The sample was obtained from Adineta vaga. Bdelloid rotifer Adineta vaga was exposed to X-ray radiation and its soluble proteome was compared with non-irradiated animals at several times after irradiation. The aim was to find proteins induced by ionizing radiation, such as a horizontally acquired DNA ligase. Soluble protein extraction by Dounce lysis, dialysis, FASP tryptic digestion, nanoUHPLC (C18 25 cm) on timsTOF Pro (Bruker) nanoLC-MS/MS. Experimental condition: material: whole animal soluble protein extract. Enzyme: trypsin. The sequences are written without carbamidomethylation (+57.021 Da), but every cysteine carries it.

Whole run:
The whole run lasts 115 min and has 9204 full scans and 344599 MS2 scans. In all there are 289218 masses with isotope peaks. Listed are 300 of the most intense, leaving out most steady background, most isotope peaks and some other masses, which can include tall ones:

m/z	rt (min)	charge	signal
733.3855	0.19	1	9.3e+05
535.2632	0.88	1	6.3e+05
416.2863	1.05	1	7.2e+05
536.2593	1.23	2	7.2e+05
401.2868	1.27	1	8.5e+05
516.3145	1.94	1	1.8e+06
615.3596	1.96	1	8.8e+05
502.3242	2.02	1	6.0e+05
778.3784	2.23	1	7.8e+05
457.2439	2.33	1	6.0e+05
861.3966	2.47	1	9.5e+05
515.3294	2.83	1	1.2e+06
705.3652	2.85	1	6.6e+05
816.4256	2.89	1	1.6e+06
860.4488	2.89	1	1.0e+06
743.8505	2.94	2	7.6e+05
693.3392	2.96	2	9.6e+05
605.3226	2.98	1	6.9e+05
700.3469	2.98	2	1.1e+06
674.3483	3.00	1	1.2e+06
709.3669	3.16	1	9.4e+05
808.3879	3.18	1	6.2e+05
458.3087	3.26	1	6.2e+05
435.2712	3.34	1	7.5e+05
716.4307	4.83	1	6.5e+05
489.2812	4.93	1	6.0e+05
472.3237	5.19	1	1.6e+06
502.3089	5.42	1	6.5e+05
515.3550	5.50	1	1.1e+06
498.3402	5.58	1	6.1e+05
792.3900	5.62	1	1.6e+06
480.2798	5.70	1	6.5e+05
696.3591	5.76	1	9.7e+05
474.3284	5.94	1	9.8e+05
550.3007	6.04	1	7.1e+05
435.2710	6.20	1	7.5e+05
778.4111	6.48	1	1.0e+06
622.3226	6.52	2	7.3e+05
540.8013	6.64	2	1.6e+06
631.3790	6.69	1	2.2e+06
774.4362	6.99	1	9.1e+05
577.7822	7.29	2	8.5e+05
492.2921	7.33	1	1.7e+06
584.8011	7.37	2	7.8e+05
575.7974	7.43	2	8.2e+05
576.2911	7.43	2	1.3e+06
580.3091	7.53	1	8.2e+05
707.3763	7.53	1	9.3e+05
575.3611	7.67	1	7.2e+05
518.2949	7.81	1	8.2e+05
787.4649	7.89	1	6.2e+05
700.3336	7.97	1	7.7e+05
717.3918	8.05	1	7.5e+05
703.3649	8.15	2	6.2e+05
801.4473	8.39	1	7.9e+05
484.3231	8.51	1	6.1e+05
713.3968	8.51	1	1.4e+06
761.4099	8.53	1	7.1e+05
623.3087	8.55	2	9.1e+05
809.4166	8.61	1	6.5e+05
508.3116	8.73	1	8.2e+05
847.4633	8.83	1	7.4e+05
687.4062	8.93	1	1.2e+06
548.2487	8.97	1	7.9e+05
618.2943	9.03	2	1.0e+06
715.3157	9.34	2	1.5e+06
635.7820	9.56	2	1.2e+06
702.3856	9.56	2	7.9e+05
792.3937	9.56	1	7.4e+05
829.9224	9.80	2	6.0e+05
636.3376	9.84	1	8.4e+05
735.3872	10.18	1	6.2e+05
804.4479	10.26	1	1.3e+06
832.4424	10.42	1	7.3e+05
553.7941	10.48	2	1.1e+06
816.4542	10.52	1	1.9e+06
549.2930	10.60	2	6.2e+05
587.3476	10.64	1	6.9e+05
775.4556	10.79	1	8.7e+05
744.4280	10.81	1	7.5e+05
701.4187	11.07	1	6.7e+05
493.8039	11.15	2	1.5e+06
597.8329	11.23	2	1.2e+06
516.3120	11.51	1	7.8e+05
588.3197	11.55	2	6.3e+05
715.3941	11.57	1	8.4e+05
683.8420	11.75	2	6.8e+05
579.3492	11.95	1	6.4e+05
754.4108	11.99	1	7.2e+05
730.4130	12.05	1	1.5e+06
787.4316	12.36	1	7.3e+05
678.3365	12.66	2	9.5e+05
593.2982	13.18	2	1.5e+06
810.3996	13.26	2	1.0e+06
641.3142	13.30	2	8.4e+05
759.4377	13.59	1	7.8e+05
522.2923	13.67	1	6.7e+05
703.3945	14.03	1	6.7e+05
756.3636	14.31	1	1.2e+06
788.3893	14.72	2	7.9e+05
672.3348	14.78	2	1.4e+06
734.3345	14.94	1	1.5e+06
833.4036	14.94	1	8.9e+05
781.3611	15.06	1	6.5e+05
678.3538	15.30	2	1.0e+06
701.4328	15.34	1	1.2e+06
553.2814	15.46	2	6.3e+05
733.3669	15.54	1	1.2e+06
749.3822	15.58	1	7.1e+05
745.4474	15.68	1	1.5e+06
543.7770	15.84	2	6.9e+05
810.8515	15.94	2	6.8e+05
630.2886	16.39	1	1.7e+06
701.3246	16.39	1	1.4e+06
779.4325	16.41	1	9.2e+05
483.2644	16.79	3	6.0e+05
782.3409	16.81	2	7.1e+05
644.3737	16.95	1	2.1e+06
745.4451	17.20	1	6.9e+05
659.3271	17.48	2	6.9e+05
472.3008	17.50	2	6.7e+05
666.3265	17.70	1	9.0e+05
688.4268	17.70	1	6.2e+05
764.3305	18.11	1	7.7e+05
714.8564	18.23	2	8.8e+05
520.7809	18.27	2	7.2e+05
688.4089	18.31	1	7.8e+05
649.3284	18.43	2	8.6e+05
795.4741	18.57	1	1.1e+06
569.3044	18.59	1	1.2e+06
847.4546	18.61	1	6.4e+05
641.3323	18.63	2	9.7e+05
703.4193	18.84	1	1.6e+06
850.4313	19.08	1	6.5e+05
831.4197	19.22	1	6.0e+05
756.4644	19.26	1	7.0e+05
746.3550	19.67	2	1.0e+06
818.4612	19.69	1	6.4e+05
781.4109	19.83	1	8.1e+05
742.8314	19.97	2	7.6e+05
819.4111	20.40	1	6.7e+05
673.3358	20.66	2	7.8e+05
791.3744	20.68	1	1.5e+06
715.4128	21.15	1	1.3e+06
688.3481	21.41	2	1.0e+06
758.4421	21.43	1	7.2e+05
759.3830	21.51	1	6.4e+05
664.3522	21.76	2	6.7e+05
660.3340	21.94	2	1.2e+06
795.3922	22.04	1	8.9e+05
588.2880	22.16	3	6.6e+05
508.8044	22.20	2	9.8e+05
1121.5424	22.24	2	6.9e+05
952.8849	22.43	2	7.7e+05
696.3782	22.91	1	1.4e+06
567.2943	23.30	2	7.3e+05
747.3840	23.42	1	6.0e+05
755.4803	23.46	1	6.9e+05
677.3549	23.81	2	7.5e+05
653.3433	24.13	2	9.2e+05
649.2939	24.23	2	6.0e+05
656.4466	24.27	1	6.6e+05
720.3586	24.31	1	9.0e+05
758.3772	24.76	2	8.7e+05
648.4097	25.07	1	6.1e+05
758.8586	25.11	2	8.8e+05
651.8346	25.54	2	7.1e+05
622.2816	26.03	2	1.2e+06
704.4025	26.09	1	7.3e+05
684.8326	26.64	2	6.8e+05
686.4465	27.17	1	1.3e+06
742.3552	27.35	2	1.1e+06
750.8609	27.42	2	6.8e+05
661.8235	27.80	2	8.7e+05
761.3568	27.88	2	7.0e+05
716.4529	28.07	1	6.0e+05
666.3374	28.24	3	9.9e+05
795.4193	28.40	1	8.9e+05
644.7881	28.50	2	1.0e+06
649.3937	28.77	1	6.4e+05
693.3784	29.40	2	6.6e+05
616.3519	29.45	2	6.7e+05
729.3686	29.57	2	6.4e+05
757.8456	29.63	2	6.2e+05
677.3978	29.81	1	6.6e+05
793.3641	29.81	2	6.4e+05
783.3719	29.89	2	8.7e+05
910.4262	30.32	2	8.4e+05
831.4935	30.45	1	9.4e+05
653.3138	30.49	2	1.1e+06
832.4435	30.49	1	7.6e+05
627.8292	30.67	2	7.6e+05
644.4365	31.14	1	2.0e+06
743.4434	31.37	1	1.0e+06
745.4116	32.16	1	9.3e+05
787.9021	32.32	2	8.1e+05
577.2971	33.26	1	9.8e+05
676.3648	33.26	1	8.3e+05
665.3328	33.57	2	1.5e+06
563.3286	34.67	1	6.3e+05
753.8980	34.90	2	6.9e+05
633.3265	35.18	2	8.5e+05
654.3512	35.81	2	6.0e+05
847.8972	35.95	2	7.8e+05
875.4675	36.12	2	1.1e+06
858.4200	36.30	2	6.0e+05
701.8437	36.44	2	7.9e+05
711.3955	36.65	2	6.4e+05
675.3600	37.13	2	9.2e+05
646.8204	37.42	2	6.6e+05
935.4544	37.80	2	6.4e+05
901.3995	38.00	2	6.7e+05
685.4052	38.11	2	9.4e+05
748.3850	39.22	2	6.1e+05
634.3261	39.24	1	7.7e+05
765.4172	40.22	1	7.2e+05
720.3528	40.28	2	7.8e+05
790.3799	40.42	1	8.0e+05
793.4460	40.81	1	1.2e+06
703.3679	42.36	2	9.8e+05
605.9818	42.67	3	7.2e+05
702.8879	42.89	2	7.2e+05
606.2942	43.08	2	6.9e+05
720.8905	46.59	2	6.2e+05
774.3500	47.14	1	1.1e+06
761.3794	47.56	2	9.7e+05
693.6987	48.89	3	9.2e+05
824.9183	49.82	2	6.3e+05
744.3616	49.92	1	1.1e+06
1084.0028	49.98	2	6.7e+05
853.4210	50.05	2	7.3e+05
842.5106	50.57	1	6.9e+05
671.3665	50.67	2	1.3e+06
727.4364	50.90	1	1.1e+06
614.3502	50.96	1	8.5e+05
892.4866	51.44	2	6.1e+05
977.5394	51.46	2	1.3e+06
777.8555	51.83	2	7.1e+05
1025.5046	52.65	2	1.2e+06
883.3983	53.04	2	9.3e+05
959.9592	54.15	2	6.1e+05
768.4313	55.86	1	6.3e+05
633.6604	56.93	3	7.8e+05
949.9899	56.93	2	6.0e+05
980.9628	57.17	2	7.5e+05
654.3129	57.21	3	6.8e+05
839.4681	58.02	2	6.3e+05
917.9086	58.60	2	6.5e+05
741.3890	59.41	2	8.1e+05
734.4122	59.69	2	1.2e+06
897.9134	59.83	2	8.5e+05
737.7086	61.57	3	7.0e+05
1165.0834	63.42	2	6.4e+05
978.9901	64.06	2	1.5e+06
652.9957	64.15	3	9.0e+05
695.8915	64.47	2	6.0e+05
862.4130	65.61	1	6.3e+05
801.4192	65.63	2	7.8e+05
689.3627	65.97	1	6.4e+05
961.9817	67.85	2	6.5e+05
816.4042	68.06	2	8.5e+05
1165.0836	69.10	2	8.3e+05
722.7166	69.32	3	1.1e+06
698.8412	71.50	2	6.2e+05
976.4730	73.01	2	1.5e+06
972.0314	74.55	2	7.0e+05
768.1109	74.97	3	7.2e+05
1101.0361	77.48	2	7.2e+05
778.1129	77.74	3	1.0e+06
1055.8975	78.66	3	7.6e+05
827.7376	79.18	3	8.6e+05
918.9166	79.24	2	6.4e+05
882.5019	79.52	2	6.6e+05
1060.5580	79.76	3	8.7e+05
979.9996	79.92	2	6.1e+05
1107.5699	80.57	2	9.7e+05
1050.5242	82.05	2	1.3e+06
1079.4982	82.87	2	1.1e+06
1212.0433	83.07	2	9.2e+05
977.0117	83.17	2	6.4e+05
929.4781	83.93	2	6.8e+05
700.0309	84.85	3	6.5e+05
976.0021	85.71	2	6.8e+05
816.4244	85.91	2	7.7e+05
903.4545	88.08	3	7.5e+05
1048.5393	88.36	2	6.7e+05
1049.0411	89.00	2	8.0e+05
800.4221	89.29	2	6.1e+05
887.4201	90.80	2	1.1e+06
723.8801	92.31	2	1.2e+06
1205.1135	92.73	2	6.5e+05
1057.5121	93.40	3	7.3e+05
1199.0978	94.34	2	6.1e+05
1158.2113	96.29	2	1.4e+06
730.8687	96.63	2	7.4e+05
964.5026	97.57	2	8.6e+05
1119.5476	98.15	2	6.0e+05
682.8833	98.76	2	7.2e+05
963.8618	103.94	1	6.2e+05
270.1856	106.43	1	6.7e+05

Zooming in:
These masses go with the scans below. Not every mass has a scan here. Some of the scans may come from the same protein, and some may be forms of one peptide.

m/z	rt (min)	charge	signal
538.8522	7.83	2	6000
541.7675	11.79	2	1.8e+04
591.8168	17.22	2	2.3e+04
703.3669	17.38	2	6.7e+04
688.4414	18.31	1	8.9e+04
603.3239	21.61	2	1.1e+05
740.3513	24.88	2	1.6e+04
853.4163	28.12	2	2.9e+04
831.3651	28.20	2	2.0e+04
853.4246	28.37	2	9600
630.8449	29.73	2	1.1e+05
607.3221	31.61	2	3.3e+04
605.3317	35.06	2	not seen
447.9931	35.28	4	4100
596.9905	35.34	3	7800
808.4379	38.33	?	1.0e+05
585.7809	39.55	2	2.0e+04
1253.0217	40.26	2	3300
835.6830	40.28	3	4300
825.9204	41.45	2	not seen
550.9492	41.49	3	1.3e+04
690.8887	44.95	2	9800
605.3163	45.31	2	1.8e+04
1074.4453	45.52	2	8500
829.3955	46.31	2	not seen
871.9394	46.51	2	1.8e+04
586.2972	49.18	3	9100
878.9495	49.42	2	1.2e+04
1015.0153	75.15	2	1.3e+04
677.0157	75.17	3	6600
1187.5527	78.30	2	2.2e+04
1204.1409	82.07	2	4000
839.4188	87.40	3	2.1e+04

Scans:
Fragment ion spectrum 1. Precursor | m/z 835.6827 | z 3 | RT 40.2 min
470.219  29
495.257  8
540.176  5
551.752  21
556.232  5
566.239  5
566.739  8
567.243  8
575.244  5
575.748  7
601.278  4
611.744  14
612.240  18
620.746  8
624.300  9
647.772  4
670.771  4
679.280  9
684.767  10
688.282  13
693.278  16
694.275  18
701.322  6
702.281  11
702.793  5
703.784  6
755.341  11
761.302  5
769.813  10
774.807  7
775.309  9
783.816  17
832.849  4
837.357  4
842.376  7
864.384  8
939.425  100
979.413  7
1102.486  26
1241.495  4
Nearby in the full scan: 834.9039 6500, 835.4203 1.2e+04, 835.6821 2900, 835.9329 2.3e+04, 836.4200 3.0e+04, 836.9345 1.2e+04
Likeliest peptide: NDKNQTYDCTYYPSMEGQYK (confidence 99%)
Assignments:
939.425: y8
470.219: y8++
1102.486: y9
551.752: y9++
612.240: b10-NH3++
783.816: b12++
693.278: b11-H2O++
611.744: b10-H2O++
702.281: b11++
755.341: y6
624.300: y5
775.309: b12-NH3++
495.257: y4
620.746: b10++
864.384: b7
842.376: y7
774.807: b12-H2O++
979.413: b8
701.322: b6
540.176: int. TYDC

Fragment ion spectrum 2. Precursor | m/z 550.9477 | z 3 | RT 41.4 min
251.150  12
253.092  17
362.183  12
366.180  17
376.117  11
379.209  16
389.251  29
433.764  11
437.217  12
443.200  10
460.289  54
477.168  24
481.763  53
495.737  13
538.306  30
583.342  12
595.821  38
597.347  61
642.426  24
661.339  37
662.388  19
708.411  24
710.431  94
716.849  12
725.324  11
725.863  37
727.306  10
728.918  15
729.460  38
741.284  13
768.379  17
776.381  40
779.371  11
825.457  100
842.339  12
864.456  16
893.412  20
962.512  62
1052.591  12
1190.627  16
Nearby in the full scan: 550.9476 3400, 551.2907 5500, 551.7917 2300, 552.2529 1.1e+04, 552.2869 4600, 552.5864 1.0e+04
Likeliest peptide: VTEMDIHDLHATIR (confidence 99%)
Assignments:
825.457: y7
710.431: y6
962.512: y8
597.347: y5
460.289: y4
481.763: y8++
776.381: y13++
595.821: y10++
661.339: y11++
725.863: y12++
538.306: y9++
389.251: y3
477.168: int. TEMD
253.092: int. HD
366.180: int. DIH
1190.627: y10
437.217: int. DLHA
251.150: int. IH
716.849: y12-H2O++
376.117: int. EMD
443.200: b4-H2O

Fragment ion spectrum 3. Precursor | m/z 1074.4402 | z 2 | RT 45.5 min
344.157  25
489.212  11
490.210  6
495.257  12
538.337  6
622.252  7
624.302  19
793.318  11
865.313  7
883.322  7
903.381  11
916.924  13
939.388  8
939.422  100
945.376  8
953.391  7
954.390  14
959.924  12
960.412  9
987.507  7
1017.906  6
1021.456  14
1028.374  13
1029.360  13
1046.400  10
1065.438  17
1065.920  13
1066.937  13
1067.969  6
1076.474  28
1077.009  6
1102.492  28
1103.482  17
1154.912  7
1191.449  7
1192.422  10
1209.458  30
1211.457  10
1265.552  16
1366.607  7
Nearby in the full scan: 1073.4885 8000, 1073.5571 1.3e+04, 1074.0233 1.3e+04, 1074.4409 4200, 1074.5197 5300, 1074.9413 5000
Compared with scan 1, this peptide measures about 357.16 Da lighter. Shared peaks include scan 1's y4, y5, y8 and y9. Moved by the same mass: scan 1's b6 to 344.157 (b3 here), b8 to 622.252 (b5 here).
Likeliest peptide: NQTYDCTYYPSMEGQYK (confidence 99%)
Assignments:
939.422: y8
1209.458: b9
1102.492: y9
344.157: b3
624.302: y5
1065.438: p-H2O++
1265.552: y10
1028.374: b8-H2O
1065.920: p-NH3++
1029.360: b8-NH3
495.257: y4
489.212: b4-H2O
1046.400: b8
1192.422: b9-NH3
865.313: b7-H2O
953.391: y15++
883.322: b7
1191.449: b9-H2O
1366.607: y11
622.252: b5

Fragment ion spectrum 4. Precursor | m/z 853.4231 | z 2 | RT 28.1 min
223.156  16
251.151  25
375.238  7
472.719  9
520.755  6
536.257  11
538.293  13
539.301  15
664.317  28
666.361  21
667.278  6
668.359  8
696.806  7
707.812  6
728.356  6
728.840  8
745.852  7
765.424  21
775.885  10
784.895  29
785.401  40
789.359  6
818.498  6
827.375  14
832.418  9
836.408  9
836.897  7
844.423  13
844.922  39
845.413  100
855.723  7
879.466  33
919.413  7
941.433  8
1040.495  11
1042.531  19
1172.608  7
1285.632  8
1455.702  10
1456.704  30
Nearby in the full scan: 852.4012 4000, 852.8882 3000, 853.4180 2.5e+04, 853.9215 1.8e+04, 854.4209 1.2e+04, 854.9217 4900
Likeliest peptide: HIGNNQYNVQYTVR (confidence 99%)
Assignments:
785.401: y13++ M+1
844.922: p-NH3++
879.466: y7
784.895: y13++
664.317: b6
251.151: b2
765.424: y6
666.361: y5
1042.531: y8
223.156: a2
827.375: b7
844.423: p-H2O++
538.293: y4
1040.495: b9
536.257: b5
775.885: y13-H2O++
1455.702: y12
941.433: b8
375.238: y3
520.755: b9++
728.356: y12++

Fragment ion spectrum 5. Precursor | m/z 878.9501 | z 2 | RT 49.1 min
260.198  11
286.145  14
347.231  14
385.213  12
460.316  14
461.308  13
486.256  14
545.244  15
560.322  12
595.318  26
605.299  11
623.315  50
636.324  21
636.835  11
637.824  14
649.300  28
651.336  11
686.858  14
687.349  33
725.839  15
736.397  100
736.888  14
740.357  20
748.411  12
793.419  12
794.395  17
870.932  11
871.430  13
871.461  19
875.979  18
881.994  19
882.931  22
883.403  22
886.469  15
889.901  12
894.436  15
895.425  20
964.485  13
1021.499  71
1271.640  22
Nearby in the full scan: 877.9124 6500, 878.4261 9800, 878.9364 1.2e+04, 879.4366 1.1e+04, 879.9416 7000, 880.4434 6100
Likeliest peptide: AVDVTHIGSQCELSLK (confidence 99%)
Assignments:
736.397: b7
1021.499: y9
623.315: b6
649.300: b12++
1271.640: y11
636.324: y11++
740.357: b14-H2O++
460.316: y4
686.858: y12++
486.256: b5
347.231: y3
286.145: b3
964.485: y8
385.213: b4
793.419: b8
605.299: b6-H2O
260.198: y2

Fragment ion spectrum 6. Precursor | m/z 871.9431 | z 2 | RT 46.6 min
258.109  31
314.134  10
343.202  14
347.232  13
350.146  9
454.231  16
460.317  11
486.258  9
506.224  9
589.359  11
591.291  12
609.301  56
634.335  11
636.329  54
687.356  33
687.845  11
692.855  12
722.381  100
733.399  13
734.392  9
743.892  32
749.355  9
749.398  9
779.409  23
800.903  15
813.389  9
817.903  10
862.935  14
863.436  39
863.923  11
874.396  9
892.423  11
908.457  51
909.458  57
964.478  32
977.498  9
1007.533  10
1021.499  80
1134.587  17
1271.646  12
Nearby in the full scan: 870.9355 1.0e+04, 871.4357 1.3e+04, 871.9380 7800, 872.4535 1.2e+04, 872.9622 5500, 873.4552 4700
Likeliest peptide: AADITHIGSQCELSLK (confidence 99%)
Assignments:
722.381: b7
1021.499: y9
609.301: b6
636.329: y11++
863.436: p-NH3++
964.478: y8
258.109: b3
779.409: b8
1134.587: y10
454.231: b5-H2O
800.903: y14++
862.935: p-H2O++
347.232: y3
591.291: b6-H2O
1271.646: y11
460.317: y4
589.359: y5
734.392: y13-H2O++
749.398: y6

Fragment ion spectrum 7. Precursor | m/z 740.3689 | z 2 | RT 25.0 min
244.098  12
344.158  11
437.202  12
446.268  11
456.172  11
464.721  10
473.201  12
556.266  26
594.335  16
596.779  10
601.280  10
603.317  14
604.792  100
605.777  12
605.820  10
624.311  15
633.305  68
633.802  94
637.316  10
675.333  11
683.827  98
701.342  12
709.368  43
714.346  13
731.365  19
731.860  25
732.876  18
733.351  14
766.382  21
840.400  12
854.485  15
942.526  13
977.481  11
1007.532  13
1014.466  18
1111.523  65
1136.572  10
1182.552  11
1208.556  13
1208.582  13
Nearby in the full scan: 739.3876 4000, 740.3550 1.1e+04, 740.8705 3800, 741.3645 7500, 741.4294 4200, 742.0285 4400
Likeliest peptide: ITGPPSSMDQYKR (confidence 99%)
Assignments:
604.792: y10++
683.827: y12++
633.802: y11++ M+1
633.305: y11++
1111.523: y9
709.368: y5
556.266: y9++
731.860: p-NH3++
731.365: p-H2O++
1014.466: b10
594.335: y4
1208.582: y10
840.400: y6

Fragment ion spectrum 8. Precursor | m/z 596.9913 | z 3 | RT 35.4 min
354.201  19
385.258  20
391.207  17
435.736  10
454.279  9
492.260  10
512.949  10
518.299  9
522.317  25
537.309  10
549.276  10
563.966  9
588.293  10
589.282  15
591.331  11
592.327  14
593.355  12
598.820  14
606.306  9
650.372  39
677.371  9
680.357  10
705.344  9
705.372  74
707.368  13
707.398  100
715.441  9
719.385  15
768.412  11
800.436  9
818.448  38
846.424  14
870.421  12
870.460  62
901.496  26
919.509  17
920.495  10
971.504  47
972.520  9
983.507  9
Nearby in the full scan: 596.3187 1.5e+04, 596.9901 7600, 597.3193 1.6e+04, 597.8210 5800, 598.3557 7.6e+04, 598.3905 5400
Likeliest peptide: VGPHTVNITYGGAHIPR (confidence 99%)
Assignments:
707.398: y7
705.372: b7
870.460: y8
971.504: y9
650.372: y6
818.448: b8
901.496: b9-H2O
522.317: y4
385.258: y3
354.201: y7++
919.509: b9
391.207: b4
593.355: y5
591.331: b6
768.412: y14++
492.260: b5
435.736: y8++
800.436: b8-H2O
563.966: y16+++

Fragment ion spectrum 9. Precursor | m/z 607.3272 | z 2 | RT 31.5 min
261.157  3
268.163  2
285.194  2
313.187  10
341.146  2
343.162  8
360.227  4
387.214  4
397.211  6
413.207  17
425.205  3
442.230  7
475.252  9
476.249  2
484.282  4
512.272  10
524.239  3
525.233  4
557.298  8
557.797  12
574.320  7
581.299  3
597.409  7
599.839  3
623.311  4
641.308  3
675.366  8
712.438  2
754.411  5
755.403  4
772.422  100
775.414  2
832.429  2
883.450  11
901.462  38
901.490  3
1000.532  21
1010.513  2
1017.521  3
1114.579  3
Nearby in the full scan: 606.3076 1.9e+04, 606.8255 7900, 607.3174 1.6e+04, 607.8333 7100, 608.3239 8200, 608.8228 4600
Likeliest peptide: VNVEPNIDVSK (confidence 95%)
Assignments:
772.422: y7
901.462: y8
1000.532: y9
557.797: y10++
883.450: y8-H2O
313.187: b3
343.162: int. NVE
675.366: y6
442.230: b4
754.411: y7-H2O
755.403: y7-NH3
425.205: b4-NH3
1114.579: y10
285.194: a3
341.146: int. EPN

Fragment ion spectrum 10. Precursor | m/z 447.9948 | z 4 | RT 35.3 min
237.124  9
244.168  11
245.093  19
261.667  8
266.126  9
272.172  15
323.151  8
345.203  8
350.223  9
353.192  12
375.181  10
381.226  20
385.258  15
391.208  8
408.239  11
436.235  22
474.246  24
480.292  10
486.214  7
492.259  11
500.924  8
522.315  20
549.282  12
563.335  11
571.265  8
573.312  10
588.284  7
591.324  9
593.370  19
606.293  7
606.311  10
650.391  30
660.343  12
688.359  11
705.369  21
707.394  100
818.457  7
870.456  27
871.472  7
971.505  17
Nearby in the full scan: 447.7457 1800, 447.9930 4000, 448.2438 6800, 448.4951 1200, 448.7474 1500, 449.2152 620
The same neutral mass as scan 8, in a different charge state and at about the same time. The peaks in common include that scan's b6, b7, b8, y3, y4, y7, y8 and y9.
Likeliest peptide: VGPHTVNITYGGAHIPR (confidence 99%)
Assignments:
707.394: y7
870.456: y8
474.246: b5-H2O
705.369: b7
522.315: y4
971.505: y9
272.172: y2
385.258: y3
353.192: b7++
549.282: int. PHTVN
492.259: b5
573.312: b6-H2O
591.324: b6
266.126: int. GAH
391.208: b4
818.457: b8

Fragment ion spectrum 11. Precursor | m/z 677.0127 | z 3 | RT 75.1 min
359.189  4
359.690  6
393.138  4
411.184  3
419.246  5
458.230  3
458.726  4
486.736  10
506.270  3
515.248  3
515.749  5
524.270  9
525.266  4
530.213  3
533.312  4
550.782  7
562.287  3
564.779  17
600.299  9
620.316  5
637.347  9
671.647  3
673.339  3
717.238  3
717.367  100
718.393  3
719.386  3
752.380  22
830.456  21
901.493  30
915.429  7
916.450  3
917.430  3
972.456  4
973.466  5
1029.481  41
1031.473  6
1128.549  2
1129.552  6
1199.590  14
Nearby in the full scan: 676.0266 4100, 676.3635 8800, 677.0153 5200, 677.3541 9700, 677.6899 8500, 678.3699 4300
Likeliest peptide: HCILIDYGGVAIPNSPFR (confidence 99%)
Assignments:
717.367: y6
1029.481: b9
901.493: y8
752.380: b6
830.456: y7
564.779: b10++
1199.590: b11
486.736: b8++
637.347: b5
600.299: b11++
524.270: b4
915.429: b7
973.466: b8 M+1
620.316: y5
419.246: y3
972.456: b8
393.138: int. DYGG
359.189: y6++
411.184: b3
515.248: b9++
458.230: b7++
506.270: y4
1128.549: b10

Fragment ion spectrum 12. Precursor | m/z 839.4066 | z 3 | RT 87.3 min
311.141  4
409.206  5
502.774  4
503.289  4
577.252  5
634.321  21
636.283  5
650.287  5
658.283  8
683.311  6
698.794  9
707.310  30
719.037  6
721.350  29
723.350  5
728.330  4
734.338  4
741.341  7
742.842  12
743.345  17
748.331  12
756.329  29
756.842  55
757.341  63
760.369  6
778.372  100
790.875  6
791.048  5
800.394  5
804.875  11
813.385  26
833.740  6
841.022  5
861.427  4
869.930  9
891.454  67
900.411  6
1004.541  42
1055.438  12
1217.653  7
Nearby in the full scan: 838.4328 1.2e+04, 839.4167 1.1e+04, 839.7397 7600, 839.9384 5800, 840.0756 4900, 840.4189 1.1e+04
Likeliest peptide: FNDEHIPDSPFNVLIGSPFGDAK (confidence 90%)
Assignments:
778.372: y8
891.454: y9
757.341: b13++ M+1
756.842: b13++
1004.541: y10
707.310: b12++
756.329: b6
721.350: y7
813.385: b14++
634.321: y6
748.331: b13-NH3++
1055.438: b9
804.875: b14-NH3++
869.930: b15++
698.794: b12-NH3++
658.283: int. PDSPFN
1217.653: y12
760.369: y8-H2O
833.740: p-NH3+++
650.287: b11++
502.774: y10++

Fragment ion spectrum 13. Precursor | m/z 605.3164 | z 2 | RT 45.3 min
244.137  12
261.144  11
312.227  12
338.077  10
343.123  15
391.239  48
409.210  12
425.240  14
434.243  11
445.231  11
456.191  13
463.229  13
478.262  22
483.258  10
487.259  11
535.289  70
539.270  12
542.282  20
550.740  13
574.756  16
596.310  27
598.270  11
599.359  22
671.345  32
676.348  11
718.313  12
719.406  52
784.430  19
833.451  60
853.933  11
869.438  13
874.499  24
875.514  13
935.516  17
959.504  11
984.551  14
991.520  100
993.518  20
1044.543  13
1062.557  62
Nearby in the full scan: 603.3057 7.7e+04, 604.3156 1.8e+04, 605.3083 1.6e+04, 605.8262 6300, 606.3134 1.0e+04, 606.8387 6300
Likeliest peptide: FAGTNIAGSPFK (confidence 99%)
Assignments:
991.520: y10
535.289: y5
1062.557: y11
833.451: y8
719.406: y7
391.239: y3
596.310: p-H2O++
478.262: y4
1044.543: y11-H2O
487.259: y10-H2O++

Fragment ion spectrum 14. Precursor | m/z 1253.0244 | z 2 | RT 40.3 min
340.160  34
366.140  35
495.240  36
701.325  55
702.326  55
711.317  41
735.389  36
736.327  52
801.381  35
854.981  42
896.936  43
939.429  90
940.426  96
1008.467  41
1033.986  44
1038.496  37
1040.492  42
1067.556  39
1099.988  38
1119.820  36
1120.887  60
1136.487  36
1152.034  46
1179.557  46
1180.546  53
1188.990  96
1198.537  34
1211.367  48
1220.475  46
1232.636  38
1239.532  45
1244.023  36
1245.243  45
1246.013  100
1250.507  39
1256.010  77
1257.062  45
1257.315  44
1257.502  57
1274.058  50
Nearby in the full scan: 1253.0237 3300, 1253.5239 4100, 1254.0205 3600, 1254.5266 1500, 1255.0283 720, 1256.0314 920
Likeliest peptide: NDKNQTYDCTYYPSMEGQYK (confidence 60%)
Assignments:
940.426: y8 M+1
939.429: y8
701.325: b6
1244.023: p-H2O++
340.160: b3-H2O

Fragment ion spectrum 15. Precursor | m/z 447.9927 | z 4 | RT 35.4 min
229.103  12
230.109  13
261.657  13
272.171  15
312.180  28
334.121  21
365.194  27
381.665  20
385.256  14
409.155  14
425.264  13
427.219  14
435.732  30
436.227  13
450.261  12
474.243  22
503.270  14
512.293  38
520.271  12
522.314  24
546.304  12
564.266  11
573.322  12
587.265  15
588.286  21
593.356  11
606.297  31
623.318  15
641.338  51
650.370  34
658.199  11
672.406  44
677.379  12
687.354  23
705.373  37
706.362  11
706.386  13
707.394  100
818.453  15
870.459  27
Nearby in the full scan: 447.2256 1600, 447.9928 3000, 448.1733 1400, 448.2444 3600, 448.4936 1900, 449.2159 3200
The same precursor as scan 10 and at about the same time. The peaks in common include scan 10's b7, b8, y2, y3, y4, y7 and y8.
Likeliest peptide: VGPHTVNITYGGAHIPR (confidence 99%)
Assignments:
707.394: y7
705.373: b7
650.370: y6
435.732: y8++
870.459: y8
522.314: y4
687.354: b7-H2O
474.243: b5-H2O
818.453: b8
272.171: y2
385.256: y3
427.219: y8-NH3++
261.657: y4++
573.322: b6-H2O
593.356: y5

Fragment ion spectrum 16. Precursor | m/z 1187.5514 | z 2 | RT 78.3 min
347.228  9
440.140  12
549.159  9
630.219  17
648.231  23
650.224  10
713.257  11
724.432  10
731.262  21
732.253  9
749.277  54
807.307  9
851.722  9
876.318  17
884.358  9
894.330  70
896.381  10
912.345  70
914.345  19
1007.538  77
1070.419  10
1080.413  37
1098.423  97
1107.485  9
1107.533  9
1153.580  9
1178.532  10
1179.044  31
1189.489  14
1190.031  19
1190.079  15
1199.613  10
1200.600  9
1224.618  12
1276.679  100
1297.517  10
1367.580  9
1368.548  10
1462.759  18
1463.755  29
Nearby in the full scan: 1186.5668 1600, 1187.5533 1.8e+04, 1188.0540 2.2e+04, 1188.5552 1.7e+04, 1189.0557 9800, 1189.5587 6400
Likeliest peptide: DGTCDVTYWPTAPGEYTITVK (confidence 90%)
Assignments:
1276.679: y12
1098.423: b9
1007.538: y9
912.345: b8
894.330: b8-H2O
749.277: b7
1080.413: b9-H2O
1179.044: p-NH3++
1463.755: y13 M+1
648.231: b6
731.262: b7-H2O
1462.759: y13
630.219: b6-H2O
1070.419: a9
1178.532: p-H2O++
724.432: y6
1367.580: b12
347.228: y3
549.159: b5

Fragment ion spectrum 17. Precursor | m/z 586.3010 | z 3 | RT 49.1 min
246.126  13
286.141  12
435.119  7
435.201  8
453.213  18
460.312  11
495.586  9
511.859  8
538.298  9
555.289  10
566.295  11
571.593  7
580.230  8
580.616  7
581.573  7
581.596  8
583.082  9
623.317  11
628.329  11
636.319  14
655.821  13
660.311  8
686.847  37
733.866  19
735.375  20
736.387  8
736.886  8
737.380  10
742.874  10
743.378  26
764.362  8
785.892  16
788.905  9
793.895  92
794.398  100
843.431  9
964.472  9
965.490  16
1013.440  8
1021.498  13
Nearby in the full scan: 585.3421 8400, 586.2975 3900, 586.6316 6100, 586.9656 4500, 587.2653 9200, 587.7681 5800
The same neutral mass as scan 5, at another charge and at about the same time. The peaks in common include scan 5's b3, b6, b7, y4, y8, y9, y11++ and y12++.
Likeliest peptide: AVDVTHIGSQCELSLK (confidence 99%)
Assignments:
794.398: y14++ M+1
793.895: y14++
686.847: y12++
636.319: y11++
1021.498: y9
286.141: b3
460.312: y4
623.317: b6
843.431: y15++
964.472: y8
736.387: b7
580.616: p-NH3+++

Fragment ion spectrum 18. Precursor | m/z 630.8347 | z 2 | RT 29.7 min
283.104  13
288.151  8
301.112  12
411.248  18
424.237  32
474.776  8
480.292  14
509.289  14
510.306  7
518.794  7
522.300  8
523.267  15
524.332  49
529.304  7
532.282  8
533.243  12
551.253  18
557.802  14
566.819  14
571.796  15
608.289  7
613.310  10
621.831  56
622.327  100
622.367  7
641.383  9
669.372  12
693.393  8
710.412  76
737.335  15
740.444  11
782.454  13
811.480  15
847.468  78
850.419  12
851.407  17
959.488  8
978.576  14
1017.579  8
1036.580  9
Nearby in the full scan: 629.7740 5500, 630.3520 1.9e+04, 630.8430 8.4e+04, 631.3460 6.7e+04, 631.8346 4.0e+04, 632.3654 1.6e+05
Likeliest peptide: ENGIHWIHVR (confidence 99%)
Assignments:
622.327: p-NH3++
847.468: y6
710.412: y5
621.831: p-H2O++
524.332: y4
424.237: y6++
411.248: y3
551.253: b5
737.335: b6
509.289: y8++
557.802: y9-NH3++
283.104: b3-H2O
301.112: b3
850.419: b7
533.243: b5-H2O
1017.579: y8
693.393: y5-NH3

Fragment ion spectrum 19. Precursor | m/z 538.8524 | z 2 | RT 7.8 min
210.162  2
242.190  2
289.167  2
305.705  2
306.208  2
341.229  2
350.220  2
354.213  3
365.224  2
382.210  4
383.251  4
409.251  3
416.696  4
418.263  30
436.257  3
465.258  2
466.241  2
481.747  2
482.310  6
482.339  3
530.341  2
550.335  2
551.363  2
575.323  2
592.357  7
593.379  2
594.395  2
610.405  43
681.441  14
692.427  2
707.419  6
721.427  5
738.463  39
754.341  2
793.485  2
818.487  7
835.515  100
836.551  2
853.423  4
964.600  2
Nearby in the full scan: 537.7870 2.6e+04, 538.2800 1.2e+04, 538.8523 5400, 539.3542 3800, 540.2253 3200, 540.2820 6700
Likeliest peptide: LKPGAPIRPK (confidence 99%)
Assignments:
835.515: y8
610.405: y5
738.463: y7
418.263: y8++
681.441: y6
818.487: y8-NH3
592.357: int. PGAPIR
482.310: y9++
721.427: y7-NH3
354.213: int. KPGA
436.257: int. PGAPI
305.705: y5++
341.229: y6++
242.190: b2
593.379: y5-NH3
530.341: p-NH3++

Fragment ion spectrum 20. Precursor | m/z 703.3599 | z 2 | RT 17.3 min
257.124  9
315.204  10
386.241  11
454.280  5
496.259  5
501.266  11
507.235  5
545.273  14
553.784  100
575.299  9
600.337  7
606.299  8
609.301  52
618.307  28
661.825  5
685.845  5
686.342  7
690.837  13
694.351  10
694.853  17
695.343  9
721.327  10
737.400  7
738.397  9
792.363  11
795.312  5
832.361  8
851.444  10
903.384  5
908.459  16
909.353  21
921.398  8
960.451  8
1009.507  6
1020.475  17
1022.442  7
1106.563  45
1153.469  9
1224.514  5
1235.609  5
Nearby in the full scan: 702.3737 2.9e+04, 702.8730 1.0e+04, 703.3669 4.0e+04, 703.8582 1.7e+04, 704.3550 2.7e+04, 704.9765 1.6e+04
Likeliest peptide: GIEPTGNHVDAPAK (confidence 99%)
Assignments:
553.784: y11++
609.301: y12-H2O++
1106.563: y11
618.307: y12++
1020.475: b10
694.853: p-NH3++
908.459: y9
545.273: y11-NH3++
386.241: y4
501.266: y5
694.351: p-H2O++
315.204: y3
851.444: y8
606.299: int. PTGNHV
737.400: y7
600.337: y6
1009.507: y10
1235.609: y12
496.259: y10-H2O++
507.235: int. PTGNH

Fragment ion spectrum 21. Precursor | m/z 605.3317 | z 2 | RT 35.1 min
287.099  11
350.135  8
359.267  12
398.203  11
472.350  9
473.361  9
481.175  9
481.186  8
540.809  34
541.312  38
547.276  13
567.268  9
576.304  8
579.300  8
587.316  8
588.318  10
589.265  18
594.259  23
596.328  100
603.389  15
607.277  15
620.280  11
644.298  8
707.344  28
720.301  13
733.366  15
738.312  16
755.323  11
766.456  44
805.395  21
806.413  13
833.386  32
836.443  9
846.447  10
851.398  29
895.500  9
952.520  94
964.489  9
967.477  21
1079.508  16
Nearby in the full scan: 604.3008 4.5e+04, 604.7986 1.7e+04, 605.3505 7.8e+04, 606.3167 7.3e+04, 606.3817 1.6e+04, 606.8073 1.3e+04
Likeliest peptide: EKGEYMLIVK (confidence 99%)
Assignments:
596.328: p-H2O++
952.520: y8
766.456: y6
541.312: y9++ M+1
540.809: y9++
833.386: b7-H2O
851.398: b7
589.265: b5-H2O
738.312: b6
603.389: y5
607.277: b5
720.301: b6-H2O
359.267: y3
472.350: y4
481.175: int. GEYM
964.489: b8
895.500: y7
350.135: int. GEY

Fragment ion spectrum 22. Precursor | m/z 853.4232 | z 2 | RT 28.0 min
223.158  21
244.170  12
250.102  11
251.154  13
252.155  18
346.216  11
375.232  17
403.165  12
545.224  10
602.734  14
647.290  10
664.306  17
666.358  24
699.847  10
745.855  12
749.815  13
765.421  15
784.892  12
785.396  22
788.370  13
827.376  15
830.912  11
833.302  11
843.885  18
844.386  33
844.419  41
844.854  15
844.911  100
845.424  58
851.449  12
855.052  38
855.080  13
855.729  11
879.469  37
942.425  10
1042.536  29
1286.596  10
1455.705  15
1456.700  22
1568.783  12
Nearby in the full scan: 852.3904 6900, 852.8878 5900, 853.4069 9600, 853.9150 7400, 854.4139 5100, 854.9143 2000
Same precursor as scan 4 and at about the same time. Shared peaks include that scan's b7, y3, y5, y6, y7, y8, y12 and y13++.
Likeliest peptide: HIGNNQYNVQYTVR (confidence 99%)
Assignments:
844.911: p-NH3++
844.419: p-H2O++
879.469: y7
1042.536: y8
666.358: y5
785.396: y13++ M+1
1456.700: y12 M+1
223.158: a2
664.306: b6
375.232: y3
765.421: y6
827.376: b7
1455.705: y12
251.154: b2
784.892: y13++
1568.783: y13
647.290: b6-NH3
699.847: y11++

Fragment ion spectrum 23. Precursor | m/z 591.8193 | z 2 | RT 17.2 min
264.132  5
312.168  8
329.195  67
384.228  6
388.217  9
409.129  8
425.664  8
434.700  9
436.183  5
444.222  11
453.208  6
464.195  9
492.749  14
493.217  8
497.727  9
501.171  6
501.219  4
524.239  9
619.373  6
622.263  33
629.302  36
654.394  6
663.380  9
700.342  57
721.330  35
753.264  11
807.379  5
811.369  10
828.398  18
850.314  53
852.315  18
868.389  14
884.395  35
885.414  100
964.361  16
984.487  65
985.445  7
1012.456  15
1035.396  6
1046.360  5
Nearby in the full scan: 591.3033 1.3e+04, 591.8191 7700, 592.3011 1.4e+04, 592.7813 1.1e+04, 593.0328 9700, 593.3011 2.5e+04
Likeliest peptide: VVVGQANADPGR (confidence 99%)
Assignments:
885.414: y9
329.195: y3
984.487: y10
700.342: y7
629.302: y6
828.398: y8
868.389: y9-NH3
492.749: y10++
444.222: y4
811.369: y8-NH3
434.700: y9-NH3++
312.168: y3-NH3
384.228: int. VVGQ

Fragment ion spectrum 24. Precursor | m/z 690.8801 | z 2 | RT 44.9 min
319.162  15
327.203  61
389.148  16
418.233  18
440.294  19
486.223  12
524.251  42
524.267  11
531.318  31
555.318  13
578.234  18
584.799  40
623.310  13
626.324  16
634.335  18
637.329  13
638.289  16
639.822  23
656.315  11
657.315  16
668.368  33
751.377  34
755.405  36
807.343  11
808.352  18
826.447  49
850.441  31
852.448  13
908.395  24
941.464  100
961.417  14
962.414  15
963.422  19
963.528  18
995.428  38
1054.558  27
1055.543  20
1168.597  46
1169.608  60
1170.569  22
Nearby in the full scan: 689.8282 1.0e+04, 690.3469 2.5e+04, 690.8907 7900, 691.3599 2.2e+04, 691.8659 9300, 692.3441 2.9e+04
Likeliest peptide: LVNIDASHIVDGK (confidence 99%)
Assignments:
941.464: y9
327.203: b3
1169.608: y11 M+1
826.447: y8
1168.597: y11
584.799: y11++
755.405: y7
668.368: y6
850.441: b8
531.318: y5
1054.558: y10
440.294: b4
963.528: b9
418.233: y4
634.335: y12++
319.162: y3
555.318: b5

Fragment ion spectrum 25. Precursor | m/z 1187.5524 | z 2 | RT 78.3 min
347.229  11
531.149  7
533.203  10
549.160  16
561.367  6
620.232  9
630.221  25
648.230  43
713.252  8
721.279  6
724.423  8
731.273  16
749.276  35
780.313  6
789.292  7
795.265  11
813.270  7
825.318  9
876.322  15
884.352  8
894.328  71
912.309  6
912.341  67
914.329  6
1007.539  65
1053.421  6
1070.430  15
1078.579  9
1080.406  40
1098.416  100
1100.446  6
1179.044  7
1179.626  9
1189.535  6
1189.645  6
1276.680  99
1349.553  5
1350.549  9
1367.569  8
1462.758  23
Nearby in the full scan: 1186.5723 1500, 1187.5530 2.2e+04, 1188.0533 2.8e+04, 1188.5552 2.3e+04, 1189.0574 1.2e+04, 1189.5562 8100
The same precursor as scan 16 and at about the same time. Shared peaks include that scan's b8, b9, b12, y3, y6, y9, y12 and y13.
Likeliest peptide: DGTCDVTYWPTAPGEYTITVK (confidence 99%)
Assignments:
1098.416: b9
1276.680: y12
894.328: b8-H2O
912.341: b8
1007.539: y9
648.230: b6
1080.406: b9-H2O
749.276: b7
630.221: b6-H2O
1462.758: y13
549.160: b5
731.273: b7-H2O
1070.430: a9
347.229: y3
620.232: a6
1078.579: y10
1350.549: b12-H2O M+1
1179.626: y11
724.423: y6
1367.569: b12
884.352: a8
531.149: b5-H2O
1179.044: p-NH3++
721.279: a7
1349.553: b12-H2O

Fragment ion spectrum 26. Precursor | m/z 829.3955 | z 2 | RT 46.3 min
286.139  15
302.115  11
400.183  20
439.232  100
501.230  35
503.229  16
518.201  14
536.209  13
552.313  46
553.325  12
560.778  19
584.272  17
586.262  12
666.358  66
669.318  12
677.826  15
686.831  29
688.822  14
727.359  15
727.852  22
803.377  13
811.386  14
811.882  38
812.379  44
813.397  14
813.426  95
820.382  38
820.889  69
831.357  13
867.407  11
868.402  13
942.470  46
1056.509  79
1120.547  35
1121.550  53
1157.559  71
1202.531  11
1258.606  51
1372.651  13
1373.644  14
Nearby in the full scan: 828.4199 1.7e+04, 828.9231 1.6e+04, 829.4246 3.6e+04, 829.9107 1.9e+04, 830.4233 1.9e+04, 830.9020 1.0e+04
Likeliest peptide: GEVNTTNEFNIYTR (confidence 99%)
Assignments:
439.232: y3
813.426: y6
1056.509: y8
1157.559: y9
820.889: p-NH3++
666.358: y5
1258.606: y10
552.313: y4
942.470: y7
820.382: p-H2O++
501.230: b5
686.831: y11++
727.852: y12-NH3++
400.183: b4
584.272: b6-H2O
727.359: y12-H2O++
677.826: y11-H2O++
286.139: b3
1373.644: y11 M+1
1372.651: y11
1202.531: b11-NH3

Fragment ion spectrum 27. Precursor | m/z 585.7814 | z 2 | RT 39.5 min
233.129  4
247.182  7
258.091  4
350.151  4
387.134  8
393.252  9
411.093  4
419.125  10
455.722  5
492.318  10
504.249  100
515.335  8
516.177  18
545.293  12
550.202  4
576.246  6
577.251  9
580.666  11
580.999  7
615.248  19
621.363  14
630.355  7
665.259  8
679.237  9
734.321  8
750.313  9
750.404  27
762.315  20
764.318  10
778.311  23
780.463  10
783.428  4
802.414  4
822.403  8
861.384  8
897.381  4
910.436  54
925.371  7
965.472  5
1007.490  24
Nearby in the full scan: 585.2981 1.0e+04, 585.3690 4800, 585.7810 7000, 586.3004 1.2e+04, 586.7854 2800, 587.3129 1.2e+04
Likeliest peptide: YPCEEVFVK (confidence 99%)
Assignments:
504.249: y8++
910.436: y7
750.404: y6
1007.490: y8
778.311: b6
762.315: int. PCEEVF
615.248: int. PCEEV
516.177: int. PCEE
621.363: y5
492.318: y4
419.125: int. CEE
393.252: y3
750.313: a6
679.237: b5
387.134: int. PCE
925.371: b7
455.722: y7++
897.381: a7
550.202: b4
258.091: int. PC
233.129: a2

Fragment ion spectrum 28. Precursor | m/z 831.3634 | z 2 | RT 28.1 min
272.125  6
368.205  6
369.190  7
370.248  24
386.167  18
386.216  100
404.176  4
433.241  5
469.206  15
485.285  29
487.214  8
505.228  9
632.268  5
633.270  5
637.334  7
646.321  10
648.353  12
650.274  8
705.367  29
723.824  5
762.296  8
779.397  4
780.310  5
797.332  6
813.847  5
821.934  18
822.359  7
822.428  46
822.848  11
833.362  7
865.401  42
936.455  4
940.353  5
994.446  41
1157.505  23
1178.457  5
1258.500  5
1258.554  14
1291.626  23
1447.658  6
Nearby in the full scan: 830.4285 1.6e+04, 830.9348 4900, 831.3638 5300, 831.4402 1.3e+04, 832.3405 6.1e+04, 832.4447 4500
Likeliest peptide: TNSTTYECGYVPNR (confidence 99%)
Assignments:
386.216: y3
865.401: y7
994.446: y8
705.367: y6
485.285: y4
1157.505: y9
386.167: b4-H2O
1258.554: y10
648.353: y5
822.848: p-NH3++
505.228: b5
650.274: b6-H2O
487.214: b5-H2O
822.359: p-H2O++
369.190: y3-NH3
368.205: y3-H2O
797.332: b7
1258.500: b11-H2O
780.310: b7-NH3
940.353: b8-NH3
723.824: y12++
404.176: b4

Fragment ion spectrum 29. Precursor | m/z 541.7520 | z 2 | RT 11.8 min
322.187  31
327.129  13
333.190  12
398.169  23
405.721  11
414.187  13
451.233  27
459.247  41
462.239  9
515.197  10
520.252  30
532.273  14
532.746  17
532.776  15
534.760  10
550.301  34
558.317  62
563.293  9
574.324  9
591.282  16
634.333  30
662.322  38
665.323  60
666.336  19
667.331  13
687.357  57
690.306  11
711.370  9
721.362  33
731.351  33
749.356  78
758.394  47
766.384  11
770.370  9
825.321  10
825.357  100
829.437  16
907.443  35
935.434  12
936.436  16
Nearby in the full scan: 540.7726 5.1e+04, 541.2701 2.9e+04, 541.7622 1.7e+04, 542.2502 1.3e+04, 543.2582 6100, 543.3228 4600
Likeliest peptide: EKCDVEFR (confidence 90%)
Assignments:
825.357: y6
665.323: y5
550.301: y4
322.187: y2
451.233: y3
532.746: p-H2O++
936.436: y7-NH3
935.434: y7-H2O
515.197: b4-H2O

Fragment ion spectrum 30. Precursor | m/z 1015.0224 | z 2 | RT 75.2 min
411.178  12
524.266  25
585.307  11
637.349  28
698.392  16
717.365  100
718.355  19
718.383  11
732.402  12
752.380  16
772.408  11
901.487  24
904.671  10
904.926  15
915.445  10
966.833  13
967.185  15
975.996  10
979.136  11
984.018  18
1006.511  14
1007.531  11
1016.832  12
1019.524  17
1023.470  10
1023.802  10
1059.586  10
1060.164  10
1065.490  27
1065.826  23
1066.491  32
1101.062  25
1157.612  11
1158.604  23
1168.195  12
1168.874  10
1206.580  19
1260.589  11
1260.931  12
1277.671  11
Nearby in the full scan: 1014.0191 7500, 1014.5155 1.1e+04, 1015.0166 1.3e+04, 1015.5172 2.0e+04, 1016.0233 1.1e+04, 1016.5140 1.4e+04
Same neutral mass as scan 11, in a different charge state and at about the same time. The peaks in common include scan 11's b3, b4, b5, b6, b7, y6 and y8.
Likeliest peptide: HCILIDYGGVAIPNSPFR (confidence 90%)
Assignments:
717.365: y6
637.349: b5
524.266: b4
901.487: y8
752.380: b6
1006.511: p-NH3++
411.178: b3
1277.671: y12
915.445: b7

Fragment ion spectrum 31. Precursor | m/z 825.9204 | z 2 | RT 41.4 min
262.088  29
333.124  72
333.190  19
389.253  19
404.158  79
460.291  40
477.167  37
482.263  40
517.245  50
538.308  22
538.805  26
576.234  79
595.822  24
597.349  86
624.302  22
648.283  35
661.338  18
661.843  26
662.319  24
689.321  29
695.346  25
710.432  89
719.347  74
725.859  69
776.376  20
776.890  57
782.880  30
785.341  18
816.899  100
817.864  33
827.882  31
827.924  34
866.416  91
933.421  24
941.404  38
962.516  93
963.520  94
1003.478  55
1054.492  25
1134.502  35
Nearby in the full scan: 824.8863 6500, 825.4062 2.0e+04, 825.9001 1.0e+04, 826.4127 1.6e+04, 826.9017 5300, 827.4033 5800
The same neutral mass as scan 2, at another charge and at about the same time. Shared peaks include scan 2's y5, y6, y8, y9++, y10++, y11++, y12++ and y13++.
Likeliest peptide: VTEMDIHDLHATIR (confidence 99%)
Assignments:
963.520: y8 M+1
962.516: y8
710.432: y6
597.349: y5
576.234: b5
725.859: y12++
460.291: y4
941.404: b8
477.167: int. TEMD
689.321: b6
538.805: y9++ M+1
661.843: y11++ M+1
1054.492: b9
595.822: y10++
538.308: y9++
776.376: y13++
389.253: y3
661.338: y11++
Another precursor seems to contribute: CTAAIMHFGNSQWK (2+, m/z 825.88): b2 262.088, b3 333.124, b4 404.158, b5 517.245, b6 648.283, y6 719.347, b7 785.341, y7 866.416, y8 1003.478

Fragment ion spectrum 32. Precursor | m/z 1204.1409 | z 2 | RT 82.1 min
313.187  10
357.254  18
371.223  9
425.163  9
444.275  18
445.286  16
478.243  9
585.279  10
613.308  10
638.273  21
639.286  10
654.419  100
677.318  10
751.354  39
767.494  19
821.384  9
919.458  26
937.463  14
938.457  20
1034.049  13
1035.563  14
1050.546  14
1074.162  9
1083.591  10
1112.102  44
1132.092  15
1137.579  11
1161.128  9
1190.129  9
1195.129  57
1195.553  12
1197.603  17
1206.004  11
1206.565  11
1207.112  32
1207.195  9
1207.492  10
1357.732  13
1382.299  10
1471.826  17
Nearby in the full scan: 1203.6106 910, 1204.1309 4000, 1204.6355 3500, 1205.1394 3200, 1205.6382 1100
Likeliest peptide: SPGVHCISVLFGE(+14.02)NEIPISPLK (confidence 45%); or SPGVHCISVLFGENE(+14.02)IPISPLK (confidence 45%)
Assignments for the first candidate:
654.419: y6
1195.129: p-H2O++
1112.102: y20++
751.354: b7
919.458: b9-H2O
638.273: b6
767.494: y7
357.254: y3
444.275: y4
1197.603: b11
1050.546: b10
937.463: b9
1034.049: y18++
1357.732: y12
1083.591: y19++
478.243: b5

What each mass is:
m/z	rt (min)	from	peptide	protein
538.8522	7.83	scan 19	LKPGAPIRPK	a variant or close relative of Calponin-homology (CH) domain-containing protein (A0A814ZGT8)
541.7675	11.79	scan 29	EKCDVEFR	a variant or close relative of Calponin-homology (CH) domain-containing protein (A0A814ZGT8)
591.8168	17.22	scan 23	VVVGQANADPGR	a variant or close relative of Calponin-homology (CH) domain-containing protein (A0A814ZGT8)
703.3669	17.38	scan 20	GIEPTGNHVDAPAK	a variant or close relative of Calponin-homology (CH) domain-containing protein (A0A814ZGT8)
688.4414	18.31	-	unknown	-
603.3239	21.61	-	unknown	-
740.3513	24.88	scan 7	ITGPPSSMDQYKR	a variant or close relative of Calponin-homology (CH) domain-containing protein (A0A814ZGT8)
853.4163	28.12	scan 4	HIGNNQYNVQYTVR	a variant or close relative of Calponin-homology (CH) domain-containing protein (A0A814ZGT8)
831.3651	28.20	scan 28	TNSTTYECGYVPNR	a variant or close relative of Calponin-homology (CH) domain-containing protein (A0A814ZGT8)
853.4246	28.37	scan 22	HIGNNQYNVQYTVR	a variant or close relative of Calponin-homology (CH) domain-containing protein (A0A814ZGT8)
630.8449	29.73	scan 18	ENGIHWIHVR	a variant or close relative of Calponin-homology (CH) domain-containing protein (A0A814ZGT8)
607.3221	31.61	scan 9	VNVEPNIDVSK	a variant or close relative of Calponin-homology (CH) domain-containing protein (A0A814ZGT8)
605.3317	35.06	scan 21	EKGEYMLIVK	a variant or close relative of Calponin-homology (CH) domain-containing protein (A0A814ZGT8)
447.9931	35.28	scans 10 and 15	VGPHTVNITYGGAHIPR	a variant or close relative of Calponin-homology (CH) domain-containing protein (A0A814ZGT8)
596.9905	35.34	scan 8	VGPHTVNITYGGAHIPR	a variant or close relative of Calponin-homology (CH) domain-containing protein (A0A814ZGT8)
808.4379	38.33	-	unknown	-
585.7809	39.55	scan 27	YPCEEVFVK	a variant or close relative of Calponin-homology (CH) domain-containing protein (A0A814ZGT8)
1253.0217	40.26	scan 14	NDKNQTYDCTYYPSMEGQYK (uncertain)	a variant or close relative of Calponin-homology (CH) domain-containing protein (A0A814ZGT8), if the peptide is right
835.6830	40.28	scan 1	NDKNQTYDCTYYPSMEGQYK	a variant or close relative of Calponin-homology (CH) domain-containing protein (A0A814ZGT8)
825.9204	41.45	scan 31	VTEMDIHDLHATIR	a variant or close relative of Calponin-homology (CH) domain-containing protein (A0A814ZGT8)
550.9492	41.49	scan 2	VTEMDIHDLHATIR	a variant or close relative of Calponin-homology (CH) domain-containing protein (A0A814ZGT8)
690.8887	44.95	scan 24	LVNIDASHIVDGK	a variant or close relative of Calponin-homology (CH) domain-containing protein (A0A814ZGT8)
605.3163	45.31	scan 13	FAGTNIAGSPFK	a variant or close relative of Calponin-homology (CH) domain-containing protein (A0A814ZGT8)
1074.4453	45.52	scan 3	NQTYDCTYYPSMEGQYK	a variant or close relative of Calponin-homology (CH) domain-containing protein (A0A814ZGT8)
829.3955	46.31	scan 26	GEVNTTNEFNIYTR	a variant or close relative of Calponin-homology (CH) domain-containing protein (A0A814ZGT8)
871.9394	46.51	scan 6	AADITHIGSQCELSLK	a variant or close relative of Calponin-homology (CH) domain-containing protein (A0A814ZGT8)
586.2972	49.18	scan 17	AVDVTHIGSQCELSLK	a variant or close relative of Calponin-homology (CH) domain-containing protein (A0A814ZGT8)
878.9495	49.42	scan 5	AVDVTHIGSQCELSLK	a variant or close relative of Calponin-homology (CH) domain-containing protein (A0A814ZGT8)
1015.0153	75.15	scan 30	HCILIDYGGVAIPNSPFR	a variant or close relative of Calponin-homology (CH) domain-containing protein (A0A814ZGT8)
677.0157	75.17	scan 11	HCILIDYGGVAIPNSPFR	a variant or close relative of Calponin-homology (CH) domain-containing protein (A0A814ZGT8)
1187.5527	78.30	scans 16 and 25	DGTCDVTYWPTAPGEYTITVK	a variant or close relative of Calponin-homology (CH) domain-containing protein (A0A814ZGT8)
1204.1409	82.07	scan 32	SPGVHCISVLFGE(+14.02)NEIPISPLK (site uncertain)	a variant or close relative of Calponin-homology (CH) domain-containing protein (A0A814ZGT8)
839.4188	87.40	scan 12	FNDEHIPDSPFNVLIGSPFGDAK	a variant or close relative of Calponin-homology (CH) domain-containing protein (A0A814ZGT8)

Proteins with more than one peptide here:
- Scans 1, 2, 3, 4, 5, 6, 7, 8, 9, 10, 11, 12, 13, 15, 16, 17, 18, 19, 20, 21, 22, 23, 24, 25, 26, 27, 28, 29, 30, 31 and 32: 24 peptides of Calponin-homology (CH) domain-containing protein (VCS650_LOCUS28019, A0A814ZGT8, Adineta steineri) or of its close relatives. Scan 14 may belong here too.